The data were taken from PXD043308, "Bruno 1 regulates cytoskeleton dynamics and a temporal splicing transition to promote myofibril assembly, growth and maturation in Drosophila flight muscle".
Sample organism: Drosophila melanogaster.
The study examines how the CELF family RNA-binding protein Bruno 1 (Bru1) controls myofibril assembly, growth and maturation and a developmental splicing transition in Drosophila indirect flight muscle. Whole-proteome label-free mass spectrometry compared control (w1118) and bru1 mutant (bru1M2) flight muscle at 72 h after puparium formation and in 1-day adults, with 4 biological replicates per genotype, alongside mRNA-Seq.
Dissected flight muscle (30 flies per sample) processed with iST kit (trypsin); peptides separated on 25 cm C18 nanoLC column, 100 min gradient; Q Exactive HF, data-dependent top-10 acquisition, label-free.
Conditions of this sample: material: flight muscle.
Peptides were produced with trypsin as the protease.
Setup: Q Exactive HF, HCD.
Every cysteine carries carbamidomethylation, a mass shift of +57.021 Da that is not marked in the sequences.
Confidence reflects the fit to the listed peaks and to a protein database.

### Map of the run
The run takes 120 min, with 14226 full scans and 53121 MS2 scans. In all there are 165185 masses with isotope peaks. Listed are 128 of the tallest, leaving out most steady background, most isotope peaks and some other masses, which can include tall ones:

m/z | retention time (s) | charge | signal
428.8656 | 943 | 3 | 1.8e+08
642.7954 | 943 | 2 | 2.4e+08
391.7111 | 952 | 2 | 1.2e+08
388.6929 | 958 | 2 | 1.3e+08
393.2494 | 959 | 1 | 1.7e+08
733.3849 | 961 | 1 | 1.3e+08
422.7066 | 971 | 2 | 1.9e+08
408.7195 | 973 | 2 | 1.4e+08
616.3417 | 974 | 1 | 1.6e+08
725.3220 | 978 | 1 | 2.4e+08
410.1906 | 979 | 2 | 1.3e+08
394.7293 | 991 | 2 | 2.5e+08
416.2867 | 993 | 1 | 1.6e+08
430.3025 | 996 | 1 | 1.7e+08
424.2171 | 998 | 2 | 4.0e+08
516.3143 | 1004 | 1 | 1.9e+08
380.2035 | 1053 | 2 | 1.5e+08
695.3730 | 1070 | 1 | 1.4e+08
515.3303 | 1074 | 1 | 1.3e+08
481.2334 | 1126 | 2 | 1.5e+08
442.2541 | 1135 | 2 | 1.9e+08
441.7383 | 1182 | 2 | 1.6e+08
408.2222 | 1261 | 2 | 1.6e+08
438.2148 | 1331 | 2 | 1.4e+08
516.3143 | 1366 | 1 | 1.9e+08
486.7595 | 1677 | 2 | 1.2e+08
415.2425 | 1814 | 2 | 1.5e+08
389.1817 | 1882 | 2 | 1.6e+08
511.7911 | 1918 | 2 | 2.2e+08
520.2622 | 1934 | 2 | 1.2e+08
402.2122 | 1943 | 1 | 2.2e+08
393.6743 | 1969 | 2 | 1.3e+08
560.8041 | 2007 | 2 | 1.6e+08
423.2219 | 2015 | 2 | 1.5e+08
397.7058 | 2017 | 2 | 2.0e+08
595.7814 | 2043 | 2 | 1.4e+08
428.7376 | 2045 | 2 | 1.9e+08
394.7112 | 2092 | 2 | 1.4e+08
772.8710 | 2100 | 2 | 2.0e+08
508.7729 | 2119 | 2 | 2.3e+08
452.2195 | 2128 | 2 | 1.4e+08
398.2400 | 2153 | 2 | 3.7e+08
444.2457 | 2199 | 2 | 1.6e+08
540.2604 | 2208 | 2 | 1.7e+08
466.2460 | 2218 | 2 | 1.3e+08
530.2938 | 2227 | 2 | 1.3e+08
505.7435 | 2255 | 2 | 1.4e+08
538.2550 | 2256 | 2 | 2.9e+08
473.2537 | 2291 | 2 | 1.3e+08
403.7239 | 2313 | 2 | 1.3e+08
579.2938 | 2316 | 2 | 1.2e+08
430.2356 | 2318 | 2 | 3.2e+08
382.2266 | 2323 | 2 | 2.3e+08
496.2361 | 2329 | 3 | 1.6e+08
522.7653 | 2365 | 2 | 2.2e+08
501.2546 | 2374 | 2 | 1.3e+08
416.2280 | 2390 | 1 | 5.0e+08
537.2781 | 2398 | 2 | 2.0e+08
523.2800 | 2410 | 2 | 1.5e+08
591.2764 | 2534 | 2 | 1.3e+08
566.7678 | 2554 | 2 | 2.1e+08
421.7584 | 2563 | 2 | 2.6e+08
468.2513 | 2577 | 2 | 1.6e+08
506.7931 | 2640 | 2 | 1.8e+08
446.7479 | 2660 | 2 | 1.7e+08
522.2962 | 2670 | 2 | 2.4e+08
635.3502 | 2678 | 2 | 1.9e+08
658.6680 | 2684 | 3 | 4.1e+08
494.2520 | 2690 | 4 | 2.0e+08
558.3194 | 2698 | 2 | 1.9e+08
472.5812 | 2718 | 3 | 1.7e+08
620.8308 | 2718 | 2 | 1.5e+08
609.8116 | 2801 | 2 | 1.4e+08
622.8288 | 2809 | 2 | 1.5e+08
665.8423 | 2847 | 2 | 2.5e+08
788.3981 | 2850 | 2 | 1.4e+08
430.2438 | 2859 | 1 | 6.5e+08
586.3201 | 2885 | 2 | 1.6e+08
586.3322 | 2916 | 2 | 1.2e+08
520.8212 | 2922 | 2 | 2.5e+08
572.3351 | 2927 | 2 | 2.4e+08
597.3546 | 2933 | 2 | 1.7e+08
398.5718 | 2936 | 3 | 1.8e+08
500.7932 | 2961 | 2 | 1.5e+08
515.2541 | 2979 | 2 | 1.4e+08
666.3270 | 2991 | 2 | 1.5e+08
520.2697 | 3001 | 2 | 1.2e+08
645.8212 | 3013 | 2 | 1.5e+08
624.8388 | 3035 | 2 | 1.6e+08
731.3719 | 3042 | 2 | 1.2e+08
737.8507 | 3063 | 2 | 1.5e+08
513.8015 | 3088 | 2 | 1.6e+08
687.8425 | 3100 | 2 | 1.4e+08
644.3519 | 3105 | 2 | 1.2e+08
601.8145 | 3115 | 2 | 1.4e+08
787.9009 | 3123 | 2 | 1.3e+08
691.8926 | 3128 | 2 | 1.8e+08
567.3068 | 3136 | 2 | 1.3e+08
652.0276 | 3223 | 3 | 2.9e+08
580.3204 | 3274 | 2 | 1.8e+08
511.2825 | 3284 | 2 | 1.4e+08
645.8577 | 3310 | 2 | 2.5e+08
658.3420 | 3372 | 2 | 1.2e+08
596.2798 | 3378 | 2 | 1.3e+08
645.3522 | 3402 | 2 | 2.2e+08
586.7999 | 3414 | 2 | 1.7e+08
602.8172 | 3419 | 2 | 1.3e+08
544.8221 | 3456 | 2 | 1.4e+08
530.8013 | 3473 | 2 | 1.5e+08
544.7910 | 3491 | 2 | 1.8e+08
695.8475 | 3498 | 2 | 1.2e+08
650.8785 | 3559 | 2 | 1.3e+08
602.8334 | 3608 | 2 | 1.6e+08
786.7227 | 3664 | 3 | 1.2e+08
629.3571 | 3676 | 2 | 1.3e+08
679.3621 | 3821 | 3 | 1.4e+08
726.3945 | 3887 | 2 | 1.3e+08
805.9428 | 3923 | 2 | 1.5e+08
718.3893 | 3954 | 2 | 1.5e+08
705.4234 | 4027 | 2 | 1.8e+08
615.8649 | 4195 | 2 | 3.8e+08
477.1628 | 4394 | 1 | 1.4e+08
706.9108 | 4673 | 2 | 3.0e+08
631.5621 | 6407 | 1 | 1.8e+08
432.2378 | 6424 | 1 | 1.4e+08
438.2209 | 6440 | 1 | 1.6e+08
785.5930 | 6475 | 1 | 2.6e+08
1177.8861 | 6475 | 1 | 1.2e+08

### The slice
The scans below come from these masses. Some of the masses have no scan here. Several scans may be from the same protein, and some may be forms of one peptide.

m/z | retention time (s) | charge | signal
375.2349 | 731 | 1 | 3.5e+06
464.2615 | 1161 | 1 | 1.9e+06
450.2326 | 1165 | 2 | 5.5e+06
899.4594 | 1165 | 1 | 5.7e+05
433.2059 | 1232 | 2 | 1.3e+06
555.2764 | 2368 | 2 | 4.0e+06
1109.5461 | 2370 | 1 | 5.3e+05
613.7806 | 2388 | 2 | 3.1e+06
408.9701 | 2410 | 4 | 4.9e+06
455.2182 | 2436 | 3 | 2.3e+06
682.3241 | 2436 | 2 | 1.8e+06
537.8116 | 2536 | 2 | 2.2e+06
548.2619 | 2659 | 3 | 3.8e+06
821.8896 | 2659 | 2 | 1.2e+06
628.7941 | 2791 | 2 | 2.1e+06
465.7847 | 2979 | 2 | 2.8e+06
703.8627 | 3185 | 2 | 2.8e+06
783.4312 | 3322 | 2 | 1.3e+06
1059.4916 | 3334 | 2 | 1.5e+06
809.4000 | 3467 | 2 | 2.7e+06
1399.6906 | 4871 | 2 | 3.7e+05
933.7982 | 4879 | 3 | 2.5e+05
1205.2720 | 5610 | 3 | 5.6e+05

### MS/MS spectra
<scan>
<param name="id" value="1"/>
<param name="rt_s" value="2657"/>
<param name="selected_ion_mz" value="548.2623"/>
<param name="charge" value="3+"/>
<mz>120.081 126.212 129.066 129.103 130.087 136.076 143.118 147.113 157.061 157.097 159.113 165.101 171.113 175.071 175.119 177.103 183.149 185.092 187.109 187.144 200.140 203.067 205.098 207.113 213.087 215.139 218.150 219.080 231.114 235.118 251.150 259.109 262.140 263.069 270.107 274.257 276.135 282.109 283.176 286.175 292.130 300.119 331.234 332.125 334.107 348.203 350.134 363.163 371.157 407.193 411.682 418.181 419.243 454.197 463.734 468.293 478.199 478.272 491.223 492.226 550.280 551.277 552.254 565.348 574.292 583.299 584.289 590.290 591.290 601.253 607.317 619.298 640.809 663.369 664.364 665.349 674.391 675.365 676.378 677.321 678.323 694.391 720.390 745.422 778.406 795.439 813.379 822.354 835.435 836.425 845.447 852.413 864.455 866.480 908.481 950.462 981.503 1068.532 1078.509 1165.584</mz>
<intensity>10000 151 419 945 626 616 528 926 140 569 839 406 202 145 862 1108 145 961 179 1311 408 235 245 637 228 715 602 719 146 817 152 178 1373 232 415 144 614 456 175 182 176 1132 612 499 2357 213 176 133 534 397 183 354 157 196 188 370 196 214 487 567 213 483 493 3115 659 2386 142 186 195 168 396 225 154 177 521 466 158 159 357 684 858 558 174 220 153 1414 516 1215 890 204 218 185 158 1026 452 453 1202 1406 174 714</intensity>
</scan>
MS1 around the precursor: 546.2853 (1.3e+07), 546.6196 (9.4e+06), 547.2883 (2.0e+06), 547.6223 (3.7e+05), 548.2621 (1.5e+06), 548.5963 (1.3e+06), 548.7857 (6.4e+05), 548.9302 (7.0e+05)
Possible peptides:
* AGFSDPSDATEPHLAK: confident
From: Bent, isoform I (bt, L0MN91)
Assignments: y1 (147.113), y2 (218.150), y3 (331.234), y4 (468.293), y5 (565.348), y5^2+ (283.176), y6 (694.391), y7 (795.439), y8 (866.480), y9 (981.503), y10 (1068.532), y11 (1165.584), y11^2+ (583.299), y12^2+ (640.809), b2 (129.066), b3 (276.135), b4 (363.163), b5 (478.199), y1-H2O (129.103), y1-NH3 (130.087), y2-H2O (200.140), y6-H2O (676.378), y7-NH3 (778.406), y11-H2O^2+ (574.292), PS-CO internal (157.097), SD-CO internal (175.071), GF-CO internal (177.103), PS internal (185.092), SD internal (203.067), GF internal (205.098), DP internal (213.087), PH internal (235.118), HL internal (251.150), SDP-H2O internal (282.109), GFS internal (292.130), SDP internal (300.119), FSD-H2O internal (332.125), PHL internal (348.203), FSD internal (350.134), PSDA internal (371.157), PHLA internal (419.243), imm F (120.081)

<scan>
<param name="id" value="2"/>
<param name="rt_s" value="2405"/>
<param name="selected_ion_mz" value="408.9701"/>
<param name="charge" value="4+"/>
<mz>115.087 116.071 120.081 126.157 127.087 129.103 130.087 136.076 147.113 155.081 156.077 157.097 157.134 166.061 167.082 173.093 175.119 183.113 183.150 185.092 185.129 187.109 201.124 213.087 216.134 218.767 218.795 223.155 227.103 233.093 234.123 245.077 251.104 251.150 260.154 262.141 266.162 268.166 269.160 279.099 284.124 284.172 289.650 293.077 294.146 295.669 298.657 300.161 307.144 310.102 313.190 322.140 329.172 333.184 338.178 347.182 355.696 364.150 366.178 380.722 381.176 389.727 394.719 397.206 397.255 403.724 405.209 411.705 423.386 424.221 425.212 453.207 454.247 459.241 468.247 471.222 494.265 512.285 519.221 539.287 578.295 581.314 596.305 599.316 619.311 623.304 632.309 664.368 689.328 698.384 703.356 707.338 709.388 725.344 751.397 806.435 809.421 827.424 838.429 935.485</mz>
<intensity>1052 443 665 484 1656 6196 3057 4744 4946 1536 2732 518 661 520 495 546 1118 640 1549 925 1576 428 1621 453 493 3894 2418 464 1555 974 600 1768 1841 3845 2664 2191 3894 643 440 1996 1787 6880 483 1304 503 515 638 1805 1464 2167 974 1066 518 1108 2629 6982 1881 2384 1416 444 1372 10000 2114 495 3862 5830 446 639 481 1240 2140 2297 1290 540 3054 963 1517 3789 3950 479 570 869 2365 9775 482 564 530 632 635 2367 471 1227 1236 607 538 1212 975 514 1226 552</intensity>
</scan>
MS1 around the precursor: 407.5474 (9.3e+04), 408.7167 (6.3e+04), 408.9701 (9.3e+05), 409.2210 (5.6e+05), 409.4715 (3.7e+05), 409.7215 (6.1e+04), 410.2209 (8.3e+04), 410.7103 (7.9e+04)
Possible peptides:
* PSKPEGPIEVSDIHK: tentative
* PSKPEGPLEVSDIHK: tentative
Mass alone cannot separate the I and L versions.
From: Bent, isoform I (bt, L0MN91)
Assignments (first sequence): y1 (147.113), y2 (284.172), y3 (397.255), y4 (512.285), y5 (599.316), y5^2+ (300.161), y6 (698.384), y7 (827.424), b2 (185.092), b3 (313.190), b3^2+ (157.097), b5 (539.287), b6 (596.305), b6^2+ (298.657), b7^2+ (347.182), b8 (806.435), b8^2+ (403.724), b9 (935.485), b9^2+ (468.247), y1-H2O (129.103), y1-NH3 (130.087), y2-H2O (266.162), y7-H2O (809.421), y7-H2O^2+ (405.209), b2-H2O (167.082), b6-H2O (578.295), b6-H2O^2+ (289.650), b7-H2O^2+ (338.178), b8-H2O^2+ (394.719), b9-H2O^2+ (459.241), GPI internal (268.166), PEG internal (284.124), DIH internal (366.178), PEGP internal (381.176), EGPI internal (397.206), SDIH internal (453.207), PEGPIE internal (623.304)

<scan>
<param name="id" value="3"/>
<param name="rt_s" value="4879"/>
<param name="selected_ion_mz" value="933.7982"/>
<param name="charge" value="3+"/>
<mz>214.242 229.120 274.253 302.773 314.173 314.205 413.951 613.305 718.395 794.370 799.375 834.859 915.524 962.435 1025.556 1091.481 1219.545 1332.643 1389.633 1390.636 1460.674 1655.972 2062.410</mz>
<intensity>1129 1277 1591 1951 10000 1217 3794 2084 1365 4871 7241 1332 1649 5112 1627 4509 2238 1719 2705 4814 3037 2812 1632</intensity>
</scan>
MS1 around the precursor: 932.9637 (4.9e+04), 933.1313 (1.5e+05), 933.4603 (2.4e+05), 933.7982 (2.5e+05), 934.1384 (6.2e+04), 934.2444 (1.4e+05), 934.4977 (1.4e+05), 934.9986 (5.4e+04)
Possible peptides:
* ALEIPGDQLEATVAGLQEYGEYQFR as its M+2 isotope: fairly confident
From: Bent, isoform I (bt, L0MN91)
Assignments: y4 (613.305), y6 (799.375), y7 (962.435), y8 (1091.481), y9 (1219.545), y10 (1332.643), y11 (1389.633), y12 (1460.674), b3 (314.173), y11 isotope (1390.636)

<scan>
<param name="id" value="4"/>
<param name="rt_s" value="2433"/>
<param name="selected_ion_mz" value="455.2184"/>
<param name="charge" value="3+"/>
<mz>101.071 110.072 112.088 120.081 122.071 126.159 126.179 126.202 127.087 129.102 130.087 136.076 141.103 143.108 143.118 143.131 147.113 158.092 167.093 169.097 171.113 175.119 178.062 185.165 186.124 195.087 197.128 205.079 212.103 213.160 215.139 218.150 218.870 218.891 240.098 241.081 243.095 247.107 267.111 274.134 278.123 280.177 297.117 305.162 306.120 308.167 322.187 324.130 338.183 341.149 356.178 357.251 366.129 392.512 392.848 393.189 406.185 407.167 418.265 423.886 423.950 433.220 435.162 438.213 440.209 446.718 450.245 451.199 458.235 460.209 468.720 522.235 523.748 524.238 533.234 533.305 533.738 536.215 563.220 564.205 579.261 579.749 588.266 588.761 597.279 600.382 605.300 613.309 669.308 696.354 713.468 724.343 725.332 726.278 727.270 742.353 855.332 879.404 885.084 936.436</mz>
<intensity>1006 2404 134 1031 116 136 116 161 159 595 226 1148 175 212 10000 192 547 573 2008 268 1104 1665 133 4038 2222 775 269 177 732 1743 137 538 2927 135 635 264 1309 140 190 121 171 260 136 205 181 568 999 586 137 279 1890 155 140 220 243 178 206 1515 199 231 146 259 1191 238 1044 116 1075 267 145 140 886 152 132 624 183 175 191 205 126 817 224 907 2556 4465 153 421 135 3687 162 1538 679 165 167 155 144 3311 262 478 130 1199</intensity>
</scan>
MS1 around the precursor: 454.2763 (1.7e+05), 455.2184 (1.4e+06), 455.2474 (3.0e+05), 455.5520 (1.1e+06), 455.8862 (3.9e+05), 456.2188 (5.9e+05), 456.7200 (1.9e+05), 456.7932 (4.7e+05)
Possible peptides:
* GLQEGHEYQFR: confident
From: Bent, isoform I (bt, L0MN91)
Assignments: y1 (175.119), y2 (322.187), y3 (450.245), y4 (613.309), y5 (742.353), y6 (879.404), y6^2+ (440.209), y7 (936.436), y7^2+ (468.720), b2 (171.113), y1-NH3 (158.092), y2-NH3 (305.162), y3-NH3 (433.220), y5-H2O (724.343), y5-NH3 (725.332), y7-NH3^2+ (460.209), y8-H2O^2+ (524.238), y9-H2O^2+ (588.266), y9-NH3^2+ (588.761), a2 (143.118), GH-CO internal (167.093), GH internal (195.087), HE internal (267.111), EGH-H2O internal (306.120), EGH internal (324.130), imm Q (101.071), imm H (110.072), imm R-NH3 (112.088), imm F (120.081), imm Y (136.076)

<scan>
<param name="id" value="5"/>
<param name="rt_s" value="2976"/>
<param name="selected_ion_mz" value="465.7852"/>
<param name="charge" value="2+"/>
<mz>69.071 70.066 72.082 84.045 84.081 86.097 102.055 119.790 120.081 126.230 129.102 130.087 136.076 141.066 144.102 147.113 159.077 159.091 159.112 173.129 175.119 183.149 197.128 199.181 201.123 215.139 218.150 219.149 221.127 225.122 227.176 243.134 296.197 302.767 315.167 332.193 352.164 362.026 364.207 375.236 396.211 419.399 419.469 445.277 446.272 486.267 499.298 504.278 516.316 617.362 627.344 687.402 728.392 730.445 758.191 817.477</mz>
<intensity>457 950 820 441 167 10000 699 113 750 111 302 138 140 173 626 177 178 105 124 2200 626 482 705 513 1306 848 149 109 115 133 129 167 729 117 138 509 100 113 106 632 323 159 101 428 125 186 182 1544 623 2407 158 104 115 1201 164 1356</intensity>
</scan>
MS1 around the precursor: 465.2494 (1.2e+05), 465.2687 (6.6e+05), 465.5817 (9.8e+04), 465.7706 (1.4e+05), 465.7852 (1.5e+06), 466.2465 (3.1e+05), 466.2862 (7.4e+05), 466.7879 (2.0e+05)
Possible peptides:
* ISIIETVR: confident
From: Bent, isoform I (bt, L0MN91)
Assignments: y1 (175.119), y3 (375.236), y4 (504.278), y5 (617.362), y6 (730.445), y7 (817.477), b2 (201.123), y4-H2O (486.267), b3-H2O (296.197), a2 (173.129), II-CO internal (199.181), IE-CO internal (215.139), IE-H2O internal (225.122), II internal (227.176), IE internal (243.134), imm V (72.082), imm E-H2O (84.045), imm L/I (86.097), imm E (102.055)

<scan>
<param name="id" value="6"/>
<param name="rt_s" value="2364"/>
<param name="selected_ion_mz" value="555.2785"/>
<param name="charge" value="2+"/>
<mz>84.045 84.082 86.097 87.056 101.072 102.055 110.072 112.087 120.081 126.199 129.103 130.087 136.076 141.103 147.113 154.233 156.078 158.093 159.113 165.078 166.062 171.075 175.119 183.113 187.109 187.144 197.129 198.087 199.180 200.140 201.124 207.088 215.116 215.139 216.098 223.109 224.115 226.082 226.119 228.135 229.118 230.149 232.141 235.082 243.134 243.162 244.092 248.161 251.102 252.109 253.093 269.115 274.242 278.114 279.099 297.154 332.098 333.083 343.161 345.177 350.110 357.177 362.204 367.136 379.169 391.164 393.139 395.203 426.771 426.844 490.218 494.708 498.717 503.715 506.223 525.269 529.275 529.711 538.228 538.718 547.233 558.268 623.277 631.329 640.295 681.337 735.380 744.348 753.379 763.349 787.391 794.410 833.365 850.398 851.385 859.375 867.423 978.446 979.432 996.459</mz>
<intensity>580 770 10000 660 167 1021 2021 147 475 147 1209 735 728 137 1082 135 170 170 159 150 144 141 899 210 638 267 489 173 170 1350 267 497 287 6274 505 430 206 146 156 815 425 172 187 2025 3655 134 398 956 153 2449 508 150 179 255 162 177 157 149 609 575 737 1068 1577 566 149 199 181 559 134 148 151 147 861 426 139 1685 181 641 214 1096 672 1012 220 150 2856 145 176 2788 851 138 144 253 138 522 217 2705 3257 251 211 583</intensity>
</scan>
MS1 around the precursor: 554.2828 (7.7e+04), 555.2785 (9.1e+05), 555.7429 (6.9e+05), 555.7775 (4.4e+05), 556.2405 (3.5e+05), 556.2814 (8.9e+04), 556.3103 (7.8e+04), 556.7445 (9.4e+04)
Possible peptides:
* LENIDYNTK: confident
From: Bent, isoform I (bt, L0MN91)
Assignments: y1 (147.113), y2 (248.161), y3 (362.204), y4 (525.269), y5 (640.295), y6 (753.379), y7 (867.423), y8 (996.459), b2 (243.134), b3 (357.177), y1-H2O (129.103), y1-NH3 (130.087), y2-H2O (230.149), y3-NH3 (345.177), y7-NH3 (850.398), y8-H2O (978.446), y8-NH3 (979.432), y8-NH3^2+ (490.218), a2 (215.139), NT-H2O internal (198.087), NI-CO internal (200.140), ID-CO internal (201.124), NT internal (216.098), EN-H2O internal (226.082), NI internal (228.135), ID internal (229.118), EN internal (244.092), DY-CO internal (251.102), YN internal (278.114), DY internal (279.099), NID internal (343.161), DYN internal (393.139), NIDY internal (506.223), imm E-H2O (84.045), imm K-NH3 (84.082), imm L/I (86.097), imm N (87.056), imm E (102.055), imm Y (136.076)

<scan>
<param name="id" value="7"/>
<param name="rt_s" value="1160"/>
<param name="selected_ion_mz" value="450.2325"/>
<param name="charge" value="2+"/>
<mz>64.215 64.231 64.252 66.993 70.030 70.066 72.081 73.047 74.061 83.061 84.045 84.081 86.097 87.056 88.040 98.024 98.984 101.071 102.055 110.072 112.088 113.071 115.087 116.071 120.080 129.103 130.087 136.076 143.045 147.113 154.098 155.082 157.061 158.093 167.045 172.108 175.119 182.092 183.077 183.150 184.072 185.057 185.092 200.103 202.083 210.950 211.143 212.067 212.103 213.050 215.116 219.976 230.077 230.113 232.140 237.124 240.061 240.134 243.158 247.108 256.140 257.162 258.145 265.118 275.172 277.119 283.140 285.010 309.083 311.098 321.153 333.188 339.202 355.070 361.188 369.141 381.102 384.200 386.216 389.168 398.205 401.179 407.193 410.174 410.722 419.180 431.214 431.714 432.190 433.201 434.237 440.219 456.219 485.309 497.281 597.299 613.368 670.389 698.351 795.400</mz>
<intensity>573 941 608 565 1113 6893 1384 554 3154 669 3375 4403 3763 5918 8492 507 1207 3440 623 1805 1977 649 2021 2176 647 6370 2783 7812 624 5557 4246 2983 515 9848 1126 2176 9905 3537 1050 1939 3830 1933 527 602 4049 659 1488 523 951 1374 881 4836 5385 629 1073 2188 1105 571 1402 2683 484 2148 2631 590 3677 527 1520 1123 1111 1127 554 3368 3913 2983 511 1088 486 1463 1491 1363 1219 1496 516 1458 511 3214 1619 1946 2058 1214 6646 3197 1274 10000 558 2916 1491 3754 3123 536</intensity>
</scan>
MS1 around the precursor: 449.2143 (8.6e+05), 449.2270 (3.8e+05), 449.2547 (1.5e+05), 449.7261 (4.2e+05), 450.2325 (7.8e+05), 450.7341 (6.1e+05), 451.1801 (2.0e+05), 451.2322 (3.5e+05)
Possible peptides:
* NDGGAPIQK: confident
From: Bent, isoform I (bt, L0MN91)
Assignments: y1 (147.113), y2 (275.172), y4 (485.309), y4^2+ (243.158), y6 (613.368), y7 (670.389), b2 (230.077), y1-H2O (129.103), y1-NH3 (130.087), y2-H2O (257.162), y2-NH3 (258.145), b2-H2O (212.067), b2-NH3 (213.050), a1 (87.056), a2 (202.083), GGAP internal (283.140), PIQ internal (339.202), imm P (70.066), imm Q-NH3 (84.045), imm K-NH3 (84.081), imm L/I (86.097), imm D (88.040), imm Q (101.071)

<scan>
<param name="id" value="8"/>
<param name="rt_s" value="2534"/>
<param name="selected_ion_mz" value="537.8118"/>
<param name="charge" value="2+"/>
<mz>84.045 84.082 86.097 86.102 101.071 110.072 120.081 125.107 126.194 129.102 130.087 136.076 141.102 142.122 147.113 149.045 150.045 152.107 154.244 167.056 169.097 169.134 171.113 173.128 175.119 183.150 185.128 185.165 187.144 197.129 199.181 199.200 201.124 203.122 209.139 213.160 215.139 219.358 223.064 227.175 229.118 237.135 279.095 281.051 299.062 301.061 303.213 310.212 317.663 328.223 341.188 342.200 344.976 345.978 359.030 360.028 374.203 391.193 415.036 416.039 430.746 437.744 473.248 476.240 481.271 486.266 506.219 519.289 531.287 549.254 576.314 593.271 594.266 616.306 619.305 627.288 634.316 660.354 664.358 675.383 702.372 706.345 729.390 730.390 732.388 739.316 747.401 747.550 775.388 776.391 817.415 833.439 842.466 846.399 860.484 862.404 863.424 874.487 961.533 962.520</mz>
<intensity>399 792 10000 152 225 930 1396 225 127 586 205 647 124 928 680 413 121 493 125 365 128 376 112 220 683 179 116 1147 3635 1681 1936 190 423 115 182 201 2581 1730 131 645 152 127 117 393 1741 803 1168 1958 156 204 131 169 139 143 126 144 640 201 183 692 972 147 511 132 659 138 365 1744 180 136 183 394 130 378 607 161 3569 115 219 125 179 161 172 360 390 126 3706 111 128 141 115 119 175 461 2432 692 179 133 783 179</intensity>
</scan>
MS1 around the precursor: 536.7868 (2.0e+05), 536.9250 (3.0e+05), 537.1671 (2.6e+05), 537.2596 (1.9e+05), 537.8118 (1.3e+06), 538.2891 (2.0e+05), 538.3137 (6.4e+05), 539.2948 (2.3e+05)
Possible peptides:
* LTLLDTDRK: confident
From: Bent, isoform I (bt, L0MN91)
Assignments: y1 (147.113), y2 (303.213), y4 (519.289), y5 (634.316), y5^2+ (317.663), y6 (747.401), y6^2+ (374.203), y7 (860.484), y7^2+ (430.746), y8 (961.533), y8^2+ (481.271), b2 (215.139), b3 (328.223), y1-H2O (129.102), y1-NH3 (130.087), y5-H2O (616.306), y6-H2O (729.390), y7-H2O (842.466), b2-H2O (197.129), b3-H2O (310.212), a2 (187.144), LL-CO internal (199.181), LD-CO internal (201.124), LL internal (227.175), LD internal (229.118), imm K-NH3 (84.082), imm L/I (86.097)

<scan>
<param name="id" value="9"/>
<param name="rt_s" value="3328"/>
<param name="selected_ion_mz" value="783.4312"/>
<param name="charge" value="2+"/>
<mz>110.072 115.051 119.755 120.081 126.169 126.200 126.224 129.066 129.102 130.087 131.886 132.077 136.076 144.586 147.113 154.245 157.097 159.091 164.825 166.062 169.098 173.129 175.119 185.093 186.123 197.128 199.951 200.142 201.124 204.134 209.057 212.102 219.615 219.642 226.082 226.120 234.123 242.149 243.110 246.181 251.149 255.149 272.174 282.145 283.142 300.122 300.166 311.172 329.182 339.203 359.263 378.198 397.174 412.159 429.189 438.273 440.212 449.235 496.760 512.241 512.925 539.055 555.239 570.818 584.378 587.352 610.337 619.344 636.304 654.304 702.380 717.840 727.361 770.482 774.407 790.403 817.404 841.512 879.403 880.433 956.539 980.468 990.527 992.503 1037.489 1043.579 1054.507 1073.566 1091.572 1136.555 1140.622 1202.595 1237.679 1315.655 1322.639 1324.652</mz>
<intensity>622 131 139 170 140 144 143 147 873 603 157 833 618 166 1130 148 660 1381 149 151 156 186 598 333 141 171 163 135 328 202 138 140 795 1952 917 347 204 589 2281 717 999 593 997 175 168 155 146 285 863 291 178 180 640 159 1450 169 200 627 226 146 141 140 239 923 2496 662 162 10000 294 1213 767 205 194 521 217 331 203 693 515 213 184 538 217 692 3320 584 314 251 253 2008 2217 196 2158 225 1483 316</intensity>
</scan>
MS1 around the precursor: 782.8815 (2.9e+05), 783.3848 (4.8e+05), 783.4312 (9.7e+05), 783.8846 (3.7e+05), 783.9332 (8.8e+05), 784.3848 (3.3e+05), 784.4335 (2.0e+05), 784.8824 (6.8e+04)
Possible peptides:
* AGLSPPSDASVPQIVK: confident
From: Bent, isoform I (bt, L0MN91)
Assignments: y1 (147.113), y2 (246.181), y3 (359.263), y5 (584.378), y7 (770.482), y8 (841.512), y9 (956.539), y10 (1043.579), y11 (1140.622), y11^2+ (570.818), y12 (1237.679), y12^2+ (619.344), b2 (129.066), b3 (242.149), b4 (329.182), y1-H2O (129.102), y1-NH3 (130.087), y12-H2O^2+ (610.337), b4-H2O (311.172), SPP internal (282.145), PQI internal (339.203), PPSD internal (397.174), VPQI internal (438.273), PPSDAS internal (555.239)
Likely co-fragmented peptide: WLEM(+15.99)SINNIASSGK/2 at m/z 783.39, with y2 (204.134), y4 (378.198), y5 (449.235), y8 (790.403), y10 (990.527)

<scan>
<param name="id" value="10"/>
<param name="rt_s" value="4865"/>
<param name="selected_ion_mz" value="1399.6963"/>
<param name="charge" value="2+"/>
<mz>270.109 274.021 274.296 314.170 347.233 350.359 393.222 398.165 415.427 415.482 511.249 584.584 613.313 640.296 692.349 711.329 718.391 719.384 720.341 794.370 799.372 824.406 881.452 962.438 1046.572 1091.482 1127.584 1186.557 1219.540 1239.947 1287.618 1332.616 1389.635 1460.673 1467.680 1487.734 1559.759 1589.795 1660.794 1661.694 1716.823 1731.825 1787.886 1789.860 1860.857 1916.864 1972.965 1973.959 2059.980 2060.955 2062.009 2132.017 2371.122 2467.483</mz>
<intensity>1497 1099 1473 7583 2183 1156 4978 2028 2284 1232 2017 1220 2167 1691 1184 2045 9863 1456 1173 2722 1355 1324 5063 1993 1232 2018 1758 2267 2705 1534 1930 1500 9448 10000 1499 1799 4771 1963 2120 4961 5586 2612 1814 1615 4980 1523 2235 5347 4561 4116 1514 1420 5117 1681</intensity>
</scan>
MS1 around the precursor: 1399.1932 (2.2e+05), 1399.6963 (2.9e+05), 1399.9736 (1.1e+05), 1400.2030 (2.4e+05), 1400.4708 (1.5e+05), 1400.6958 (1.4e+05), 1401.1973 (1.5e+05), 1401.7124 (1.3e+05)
Possible peptides:
* ALEIPGDQLEATVAGLQEYGEYQFR as its M+1 isotope: confident
From: Bent, isoform I (bt, L0MN91)
Assignments: y4 (613.313), y6 (799.372), y7 (962.438), y8 (1091.482), y9 (1219.540), y10 (1332.616), y11 (1389.635), y12 (1460.673), y13 (1559.759), y14 (1660.794), y15 (1731.825), y16 (1860.857), y17 (1973.959), y21 (2371.122), b3 (314.170), b8 (824.406), PGD internal (270.109), PGDQ internal (398.165), PGDQL internal (511.249), PGDQLE internal (640.296)

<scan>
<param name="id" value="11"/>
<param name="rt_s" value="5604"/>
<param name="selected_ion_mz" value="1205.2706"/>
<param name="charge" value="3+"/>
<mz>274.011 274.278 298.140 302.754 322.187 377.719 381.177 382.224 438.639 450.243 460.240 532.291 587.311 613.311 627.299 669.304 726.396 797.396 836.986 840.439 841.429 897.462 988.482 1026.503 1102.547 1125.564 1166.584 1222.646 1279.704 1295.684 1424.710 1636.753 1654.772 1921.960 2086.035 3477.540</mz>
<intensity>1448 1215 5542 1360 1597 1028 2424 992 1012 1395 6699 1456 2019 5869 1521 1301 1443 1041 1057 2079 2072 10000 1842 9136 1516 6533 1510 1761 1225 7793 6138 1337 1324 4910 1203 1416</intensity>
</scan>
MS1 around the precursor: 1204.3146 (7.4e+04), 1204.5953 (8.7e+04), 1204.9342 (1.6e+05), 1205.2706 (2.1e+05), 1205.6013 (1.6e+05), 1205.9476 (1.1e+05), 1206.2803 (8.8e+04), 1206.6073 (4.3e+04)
Possible peptides:
* FSPIWDEILSTNTSVPEATVEGLVEGNIYQFR as its M+2 isotope: fairly confident
* FSPIWDEILSTN(+0.98)TSVPEATVEGLVEGNIYQFR as its M+1 isotope: doubtful
Either deamidation, or the instrument picked a heavier isotope.
From: Bent, isoform I (bt, L0MN91)
Assignments (first sequence): y2 (322.187), y3 (450.243), y4 (613.311), y5 (726.396), y6 (840.439), y7 (897.462), y8 (1026.503), y9 (1125.564), y11 (1295.684), y12 (1424.710), y17 (1921.960), b8 (988.482), PEA internal (298.140), PEATVE internal (627.299)

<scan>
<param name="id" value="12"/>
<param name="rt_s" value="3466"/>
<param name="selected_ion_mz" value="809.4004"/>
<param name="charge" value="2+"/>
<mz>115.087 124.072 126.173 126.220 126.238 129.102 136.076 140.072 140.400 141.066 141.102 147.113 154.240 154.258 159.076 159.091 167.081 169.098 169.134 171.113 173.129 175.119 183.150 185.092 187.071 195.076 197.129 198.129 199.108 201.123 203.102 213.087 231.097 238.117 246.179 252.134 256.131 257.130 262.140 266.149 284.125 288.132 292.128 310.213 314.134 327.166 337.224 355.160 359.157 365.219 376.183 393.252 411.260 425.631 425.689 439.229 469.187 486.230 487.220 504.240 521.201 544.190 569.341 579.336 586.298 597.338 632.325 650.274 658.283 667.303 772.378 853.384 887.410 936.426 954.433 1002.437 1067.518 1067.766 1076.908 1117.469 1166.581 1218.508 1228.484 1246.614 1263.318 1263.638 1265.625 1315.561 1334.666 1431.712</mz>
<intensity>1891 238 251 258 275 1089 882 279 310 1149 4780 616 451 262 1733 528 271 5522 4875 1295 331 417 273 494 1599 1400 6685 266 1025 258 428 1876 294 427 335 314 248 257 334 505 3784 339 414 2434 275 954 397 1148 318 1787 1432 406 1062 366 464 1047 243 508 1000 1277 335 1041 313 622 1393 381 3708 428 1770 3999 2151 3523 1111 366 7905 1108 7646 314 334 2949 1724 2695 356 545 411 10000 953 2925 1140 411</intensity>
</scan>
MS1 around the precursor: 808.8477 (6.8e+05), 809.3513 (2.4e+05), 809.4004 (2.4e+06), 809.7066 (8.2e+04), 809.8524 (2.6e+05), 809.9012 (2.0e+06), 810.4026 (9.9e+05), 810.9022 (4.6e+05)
Possible peptides:
* GEPAPVITWYQNDK: confident
From: Bent, isoform I (bt, L0MN91)
Assignments: y1 (147.113), y2 (262.140), y3 (376.183), y4 (504.240), y5 (667.303), y6 (853.384), y7 (954.433), y8 (1067.518), y9 (1166.581), y10 (1263.638), y10^2+ (632.325), y11 (1334.666), y12 (1431.712), b2 (187.071), b3 (284.125), b4 (355.160), y1-H2O (129.102), y3-NH3 (359.157), y4-H2O (486.230), y4-NH3 (487.220), y5-NH3 (650.274), y7-H2O (936.426), y10-NH3 (1246.614), y13-NH3^2+ (772.378), a2 (159.076), a3 (256.131), a4 (327.166), PA-CO internal (141.102), PA internal (169.098), PV-CO internal (169.134), PV internal (197.129), PAP internal (266.149), TW internal (288.132), YQ internal (292.128), PVI internal (310.213), PAPV internal (365.219), PVIT internal (411.260), YQND internal (521.201), PVITW internal (597.338), imm Y (136.076), imm W (159.091)

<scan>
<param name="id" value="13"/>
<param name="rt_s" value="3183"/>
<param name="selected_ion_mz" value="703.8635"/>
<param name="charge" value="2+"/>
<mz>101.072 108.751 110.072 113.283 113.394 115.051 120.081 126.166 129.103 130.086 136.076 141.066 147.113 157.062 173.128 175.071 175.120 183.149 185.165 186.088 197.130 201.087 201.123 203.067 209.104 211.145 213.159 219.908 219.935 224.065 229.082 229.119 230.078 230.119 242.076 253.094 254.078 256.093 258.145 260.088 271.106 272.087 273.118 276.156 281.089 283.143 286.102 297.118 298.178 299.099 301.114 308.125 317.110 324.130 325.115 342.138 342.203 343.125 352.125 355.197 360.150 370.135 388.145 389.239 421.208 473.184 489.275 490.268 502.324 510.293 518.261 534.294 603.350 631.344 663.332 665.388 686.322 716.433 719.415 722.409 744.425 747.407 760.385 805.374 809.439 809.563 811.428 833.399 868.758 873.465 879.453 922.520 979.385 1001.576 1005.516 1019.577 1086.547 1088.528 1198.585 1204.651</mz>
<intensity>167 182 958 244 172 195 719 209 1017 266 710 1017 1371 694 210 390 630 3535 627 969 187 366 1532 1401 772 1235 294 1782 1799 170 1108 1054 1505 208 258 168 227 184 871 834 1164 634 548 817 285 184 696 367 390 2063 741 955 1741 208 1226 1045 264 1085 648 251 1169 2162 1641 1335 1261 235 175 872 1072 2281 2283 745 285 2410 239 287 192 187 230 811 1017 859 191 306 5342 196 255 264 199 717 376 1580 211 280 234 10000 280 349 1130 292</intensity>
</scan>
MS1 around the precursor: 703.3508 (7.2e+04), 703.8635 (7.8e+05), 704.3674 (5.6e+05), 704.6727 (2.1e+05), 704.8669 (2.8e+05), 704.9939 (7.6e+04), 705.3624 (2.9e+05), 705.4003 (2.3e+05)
Possible peptides:
* SDGGAPISGYIIEK: confident
From: Bent, isoform I (bt, L0MN91)
Assignments: y1 (147.113), y2 (276.156), y3 (389.239), y4 (502.324), y5 (665.388), y6 (722.409), y7 (809.439), y8 (922.520), y9 (1019.577), y9^2+ (510.293), y12 (1204.651), b2 (203.067), b3 (260.088), b4 (317.110), b5 (388.145), y1-H2O (129.103), y1-NH3 (130.086), y2-H2O (258.145), y9-H2O (1001.576), b3-H2O (242.076), b4-H2O (299.099), b5-H2O (370.135), a2 (175.071), a5 (360.150), GG internal (115.051), IS-CO internal (173.128), PI-CO internal (183.149), GGA internal (186.088), IS internal (201.123), PI internal (211.145), DGG internal (230.078), GGAP internal (283.143), PIS internal (298.178), DGGA internal (301.114), SGY internal (308.125), PISG internal (355.197), ISGY internal (421.208), PISGY internal (518.261), PISGYI internal (631.344), imm Y (136.076)

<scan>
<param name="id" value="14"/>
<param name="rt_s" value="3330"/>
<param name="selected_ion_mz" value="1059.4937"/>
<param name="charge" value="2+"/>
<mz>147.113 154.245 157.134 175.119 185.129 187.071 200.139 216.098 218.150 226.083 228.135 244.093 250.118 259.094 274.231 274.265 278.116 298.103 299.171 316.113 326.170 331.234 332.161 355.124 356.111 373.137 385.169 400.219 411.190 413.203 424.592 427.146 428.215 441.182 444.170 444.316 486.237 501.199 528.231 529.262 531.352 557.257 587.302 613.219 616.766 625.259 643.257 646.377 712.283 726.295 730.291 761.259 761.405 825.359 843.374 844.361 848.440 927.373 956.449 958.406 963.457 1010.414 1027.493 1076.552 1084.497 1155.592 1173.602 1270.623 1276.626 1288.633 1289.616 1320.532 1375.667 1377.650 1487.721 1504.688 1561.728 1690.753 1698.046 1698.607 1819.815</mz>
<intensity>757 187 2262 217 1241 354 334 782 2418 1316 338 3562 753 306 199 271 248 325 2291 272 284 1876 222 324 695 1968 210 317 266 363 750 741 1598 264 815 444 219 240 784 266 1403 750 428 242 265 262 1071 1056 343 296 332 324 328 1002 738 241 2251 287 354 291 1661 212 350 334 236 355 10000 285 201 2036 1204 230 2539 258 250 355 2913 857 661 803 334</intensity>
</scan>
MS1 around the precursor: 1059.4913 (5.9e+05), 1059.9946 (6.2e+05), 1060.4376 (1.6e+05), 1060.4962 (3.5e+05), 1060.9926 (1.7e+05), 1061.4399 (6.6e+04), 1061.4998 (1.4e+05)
Possible peptides:
* AINEEGESDPLDSDDSIIAK: confident
From: Bent, isoform I (bt, L0MN91)
Assignments: y1 (147.113), y2 (218.150), y3 (331.234), y4 (444.316), y5 (531.352), y6 (646.377), y7 (761.405), y8 (848.440), y9 (963.457), y10 (1076.552), y11 (1173.602), y11^2+ (587.302), y12 (1288.633), y13 (1375.667), y14 (1504.688), y15 (1561.728), y16 (1690.753), y17 (1819.815), b2 (185.129), b3 (299.171), b4 (428.215), b5 (557.257), y2-H2O (200.139), y11-H2O (1155.592), y12-H2O (1270.623), b4-NH3 (411.190), b7-NH3 (726.295), b9-H2O (927.373), a2 (157.134), a4 (400.219), a5 (529.262), EG internal (187.071), NE-CO internal (216.098), NE-H2O internal (226.083), IN internal (228.135), NE internal (244.093), EE internal (259.094), EEG-H2O internal (298.103), EEG internal (316.113), DPL internal (326.170), NEE-H2O internal (355.124), NEE internal (373.137), SDPL internal (413.203), PLDSD internal (528.231), PLDSDD internal (643.257)

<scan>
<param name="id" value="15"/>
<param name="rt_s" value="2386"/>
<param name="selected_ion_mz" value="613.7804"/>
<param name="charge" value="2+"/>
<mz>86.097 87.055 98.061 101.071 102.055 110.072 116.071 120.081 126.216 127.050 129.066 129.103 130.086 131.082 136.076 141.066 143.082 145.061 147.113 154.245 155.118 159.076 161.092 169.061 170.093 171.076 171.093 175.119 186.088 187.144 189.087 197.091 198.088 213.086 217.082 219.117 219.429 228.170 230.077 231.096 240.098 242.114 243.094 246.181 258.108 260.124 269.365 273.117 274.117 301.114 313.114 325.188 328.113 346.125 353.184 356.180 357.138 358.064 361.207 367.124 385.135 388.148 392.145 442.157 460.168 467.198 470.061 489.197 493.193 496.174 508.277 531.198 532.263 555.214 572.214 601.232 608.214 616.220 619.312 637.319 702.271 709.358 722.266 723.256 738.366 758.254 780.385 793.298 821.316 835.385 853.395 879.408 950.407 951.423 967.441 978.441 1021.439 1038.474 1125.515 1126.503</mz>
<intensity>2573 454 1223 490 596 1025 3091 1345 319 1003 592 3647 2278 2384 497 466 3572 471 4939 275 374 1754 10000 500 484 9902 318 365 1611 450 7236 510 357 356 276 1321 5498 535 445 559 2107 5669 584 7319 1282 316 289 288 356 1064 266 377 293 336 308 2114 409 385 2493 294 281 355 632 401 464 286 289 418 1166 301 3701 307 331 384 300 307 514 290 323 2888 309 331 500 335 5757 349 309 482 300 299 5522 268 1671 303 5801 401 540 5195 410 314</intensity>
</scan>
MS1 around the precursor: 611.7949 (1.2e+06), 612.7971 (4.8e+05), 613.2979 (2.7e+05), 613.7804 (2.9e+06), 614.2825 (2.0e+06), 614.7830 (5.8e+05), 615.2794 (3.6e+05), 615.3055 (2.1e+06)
Possible peptides:
* TSANDTEFDVK: confident
From: Bent, isoform I (bt, L0MN91)
Assignments: y1 (147.113), y2 (246.181), y3 (361.207), y4 (508.277), y5 (637.319), y6 (738.366), y7 (853.395), y8 (967.441), y9 (1038.474), y10 (1125.515), b2 (189.087), b3 (260.124), b5 (489.197), y1-H2O (129.103), y1-NH3 (130.086), y2-H2O (228.170), y5-H2O (619.312), y7-H2O (835.385), y8-NH3 (950.407), y9-NH3 (1021.439), b2-H2O (171.076), b3-H2O (242.114), b4-NH3 (357.138), a2 (161.092), SA-CO internal (131.082), SA-H2O internal (141.066), SA internal (159.076), AN internal (186.088), TE-H2O internal (213.086), DT internal (217.082), ND internal (230.077), TE internal (231.096), SAN internal (273.117), AND internal (301.114), DTE-H2O internal (328.113), DTE internal (346.125), SAND internal (388.148), EFD internal (392.145), NDTE internal (460.168), DTEF internal (493.193), imm N (87.055), imm E (102.055), imm F (120.081)

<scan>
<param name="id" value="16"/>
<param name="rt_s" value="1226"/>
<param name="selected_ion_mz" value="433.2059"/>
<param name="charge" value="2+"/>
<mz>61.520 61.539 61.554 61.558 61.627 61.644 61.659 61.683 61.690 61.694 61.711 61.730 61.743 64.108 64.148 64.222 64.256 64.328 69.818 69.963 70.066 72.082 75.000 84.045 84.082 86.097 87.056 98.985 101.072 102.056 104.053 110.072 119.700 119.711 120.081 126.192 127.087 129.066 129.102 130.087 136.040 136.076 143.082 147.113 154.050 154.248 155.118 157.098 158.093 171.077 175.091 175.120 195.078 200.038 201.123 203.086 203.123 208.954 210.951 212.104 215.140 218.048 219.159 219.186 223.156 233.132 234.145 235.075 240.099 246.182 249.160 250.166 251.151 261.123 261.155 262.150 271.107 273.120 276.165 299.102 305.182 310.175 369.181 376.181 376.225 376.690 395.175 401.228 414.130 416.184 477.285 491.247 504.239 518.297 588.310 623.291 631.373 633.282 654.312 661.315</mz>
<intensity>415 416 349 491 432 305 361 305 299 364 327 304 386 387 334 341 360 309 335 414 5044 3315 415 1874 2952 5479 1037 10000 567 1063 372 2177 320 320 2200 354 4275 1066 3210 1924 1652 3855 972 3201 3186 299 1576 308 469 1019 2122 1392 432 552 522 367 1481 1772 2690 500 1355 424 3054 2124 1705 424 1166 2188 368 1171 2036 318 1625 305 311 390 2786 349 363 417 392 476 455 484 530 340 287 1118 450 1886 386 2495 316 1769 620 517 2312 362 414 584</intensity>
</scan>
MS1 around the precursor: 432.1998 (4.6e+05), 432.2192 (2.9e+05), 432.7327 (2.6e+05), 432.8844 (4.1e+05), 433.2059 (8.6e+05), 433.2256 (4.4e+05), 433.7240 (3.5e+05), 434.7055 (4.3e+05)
Possible peptides:
* NPYDAASK: fairly confident
From: Bent, isoform I (bt, L0MN91)
Assignments: y1 (147.113), y2 (234.145), y3 (305.182), y4 (376.225), y5 (491.247), y6 (654.312), y7^2+ (376.181), b2 (212.104), y1-H2O (129.102), y1-NH3 (130.087), b2-NH3 (195.078), a1 (87.056), imm P (70.066), imm K-NH3 (84.082), imm Y (136.076)

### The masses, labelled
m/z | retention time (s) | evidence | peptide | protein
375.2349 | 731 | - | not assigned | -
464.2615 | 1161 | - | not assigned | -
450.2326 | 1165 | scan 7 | NDGGAPIQK | Bent, isoform I (L0MN91)
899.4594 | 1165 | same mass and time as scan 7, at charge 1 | NDGGAPIQK | Bent, isoform I (L0MN91)
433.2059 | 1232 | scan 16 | NPYDAASK | Bent, isoform I (L0MN91)
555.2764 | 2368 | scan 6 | LENIDYNTK | Bent, isoform I (L0MN91)
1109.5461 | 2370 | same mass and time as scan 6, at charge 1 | LENIDYNTK | Bent, isoform I (L0MN91)
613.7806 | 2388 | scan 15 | TSANDTEFDVK | Bent, isoform I (L0MN91)
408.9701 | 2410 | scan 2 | PSKPEGPIEVSDIHK (I or L uncertain) | Bent, isoform I (L0MN91)
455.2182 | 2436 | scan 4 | GLQEGHEYQFR | Bent, isoform I (L0MN91)
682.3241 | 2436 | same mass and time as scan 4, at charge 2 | GLQEGHEYQFR | Bent, isoform I (L0MN91)
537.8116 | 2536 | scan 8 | LTLLDTDRK | Bent, isoform I (L0MN91)
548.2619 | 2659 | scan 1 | AGFSDPSDATEPHLAK | Bent, isoform I (L0MN91)
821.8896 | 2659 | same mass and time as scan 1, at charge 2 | AGFSDPSDATEPHLAK | Bent, isoform I (L0MN91)
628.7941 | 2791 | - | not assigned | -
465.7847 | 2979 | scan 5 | ISIIETVR | Bent, isoform I (L0MN91)
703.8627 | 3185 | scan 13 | SDGGAPISGYIIEK | Bent, isoform I (L0MN91)
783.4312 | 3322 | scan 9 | AGLSPPSDASVPQIVK | Bent, isoform I (L0MN91)
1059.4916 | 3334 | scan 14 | AINEEGESDPLDSDDSIIAK | Bent, isoform I (L0MN91)
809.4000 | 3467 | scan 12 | GEPAPVITWYQNDK | Bent, isoform I (L0MN91)
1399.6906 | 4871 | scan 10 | ALEIPGDQLEATVAGLQEYGEYQFR as its M+1 isotope | Bent, isoform I (L0MN91)
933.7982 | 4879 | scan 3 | ALEIPGDQLEATVAGLQEYGEYQFR as its M+2 isotope | Bent, isoform I (L0MN91)
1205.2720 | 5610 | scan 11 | FSPIWDEILSTNTSVPEATVEGLVEGNIYQFR as its M+2 isotope | Bent, isoform I (L0MN91)

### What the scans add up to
- Scans 1, 2, 3, 4, 5, 6, 7, 8, 9, 10, 11, 12, 13, 14, 15 and 16: 15 peptides of Bent, isoform I (bt, L0MN91). These scans cover residues 2759-2767, 2783-2807, 2814-2829, 2861-2874, 2896-2903, 2985-3006, 3009-3036, 3059-3072, 3076-3107, 3114-3129, 3184-3201 and 3229-3243 of its 8866 residues.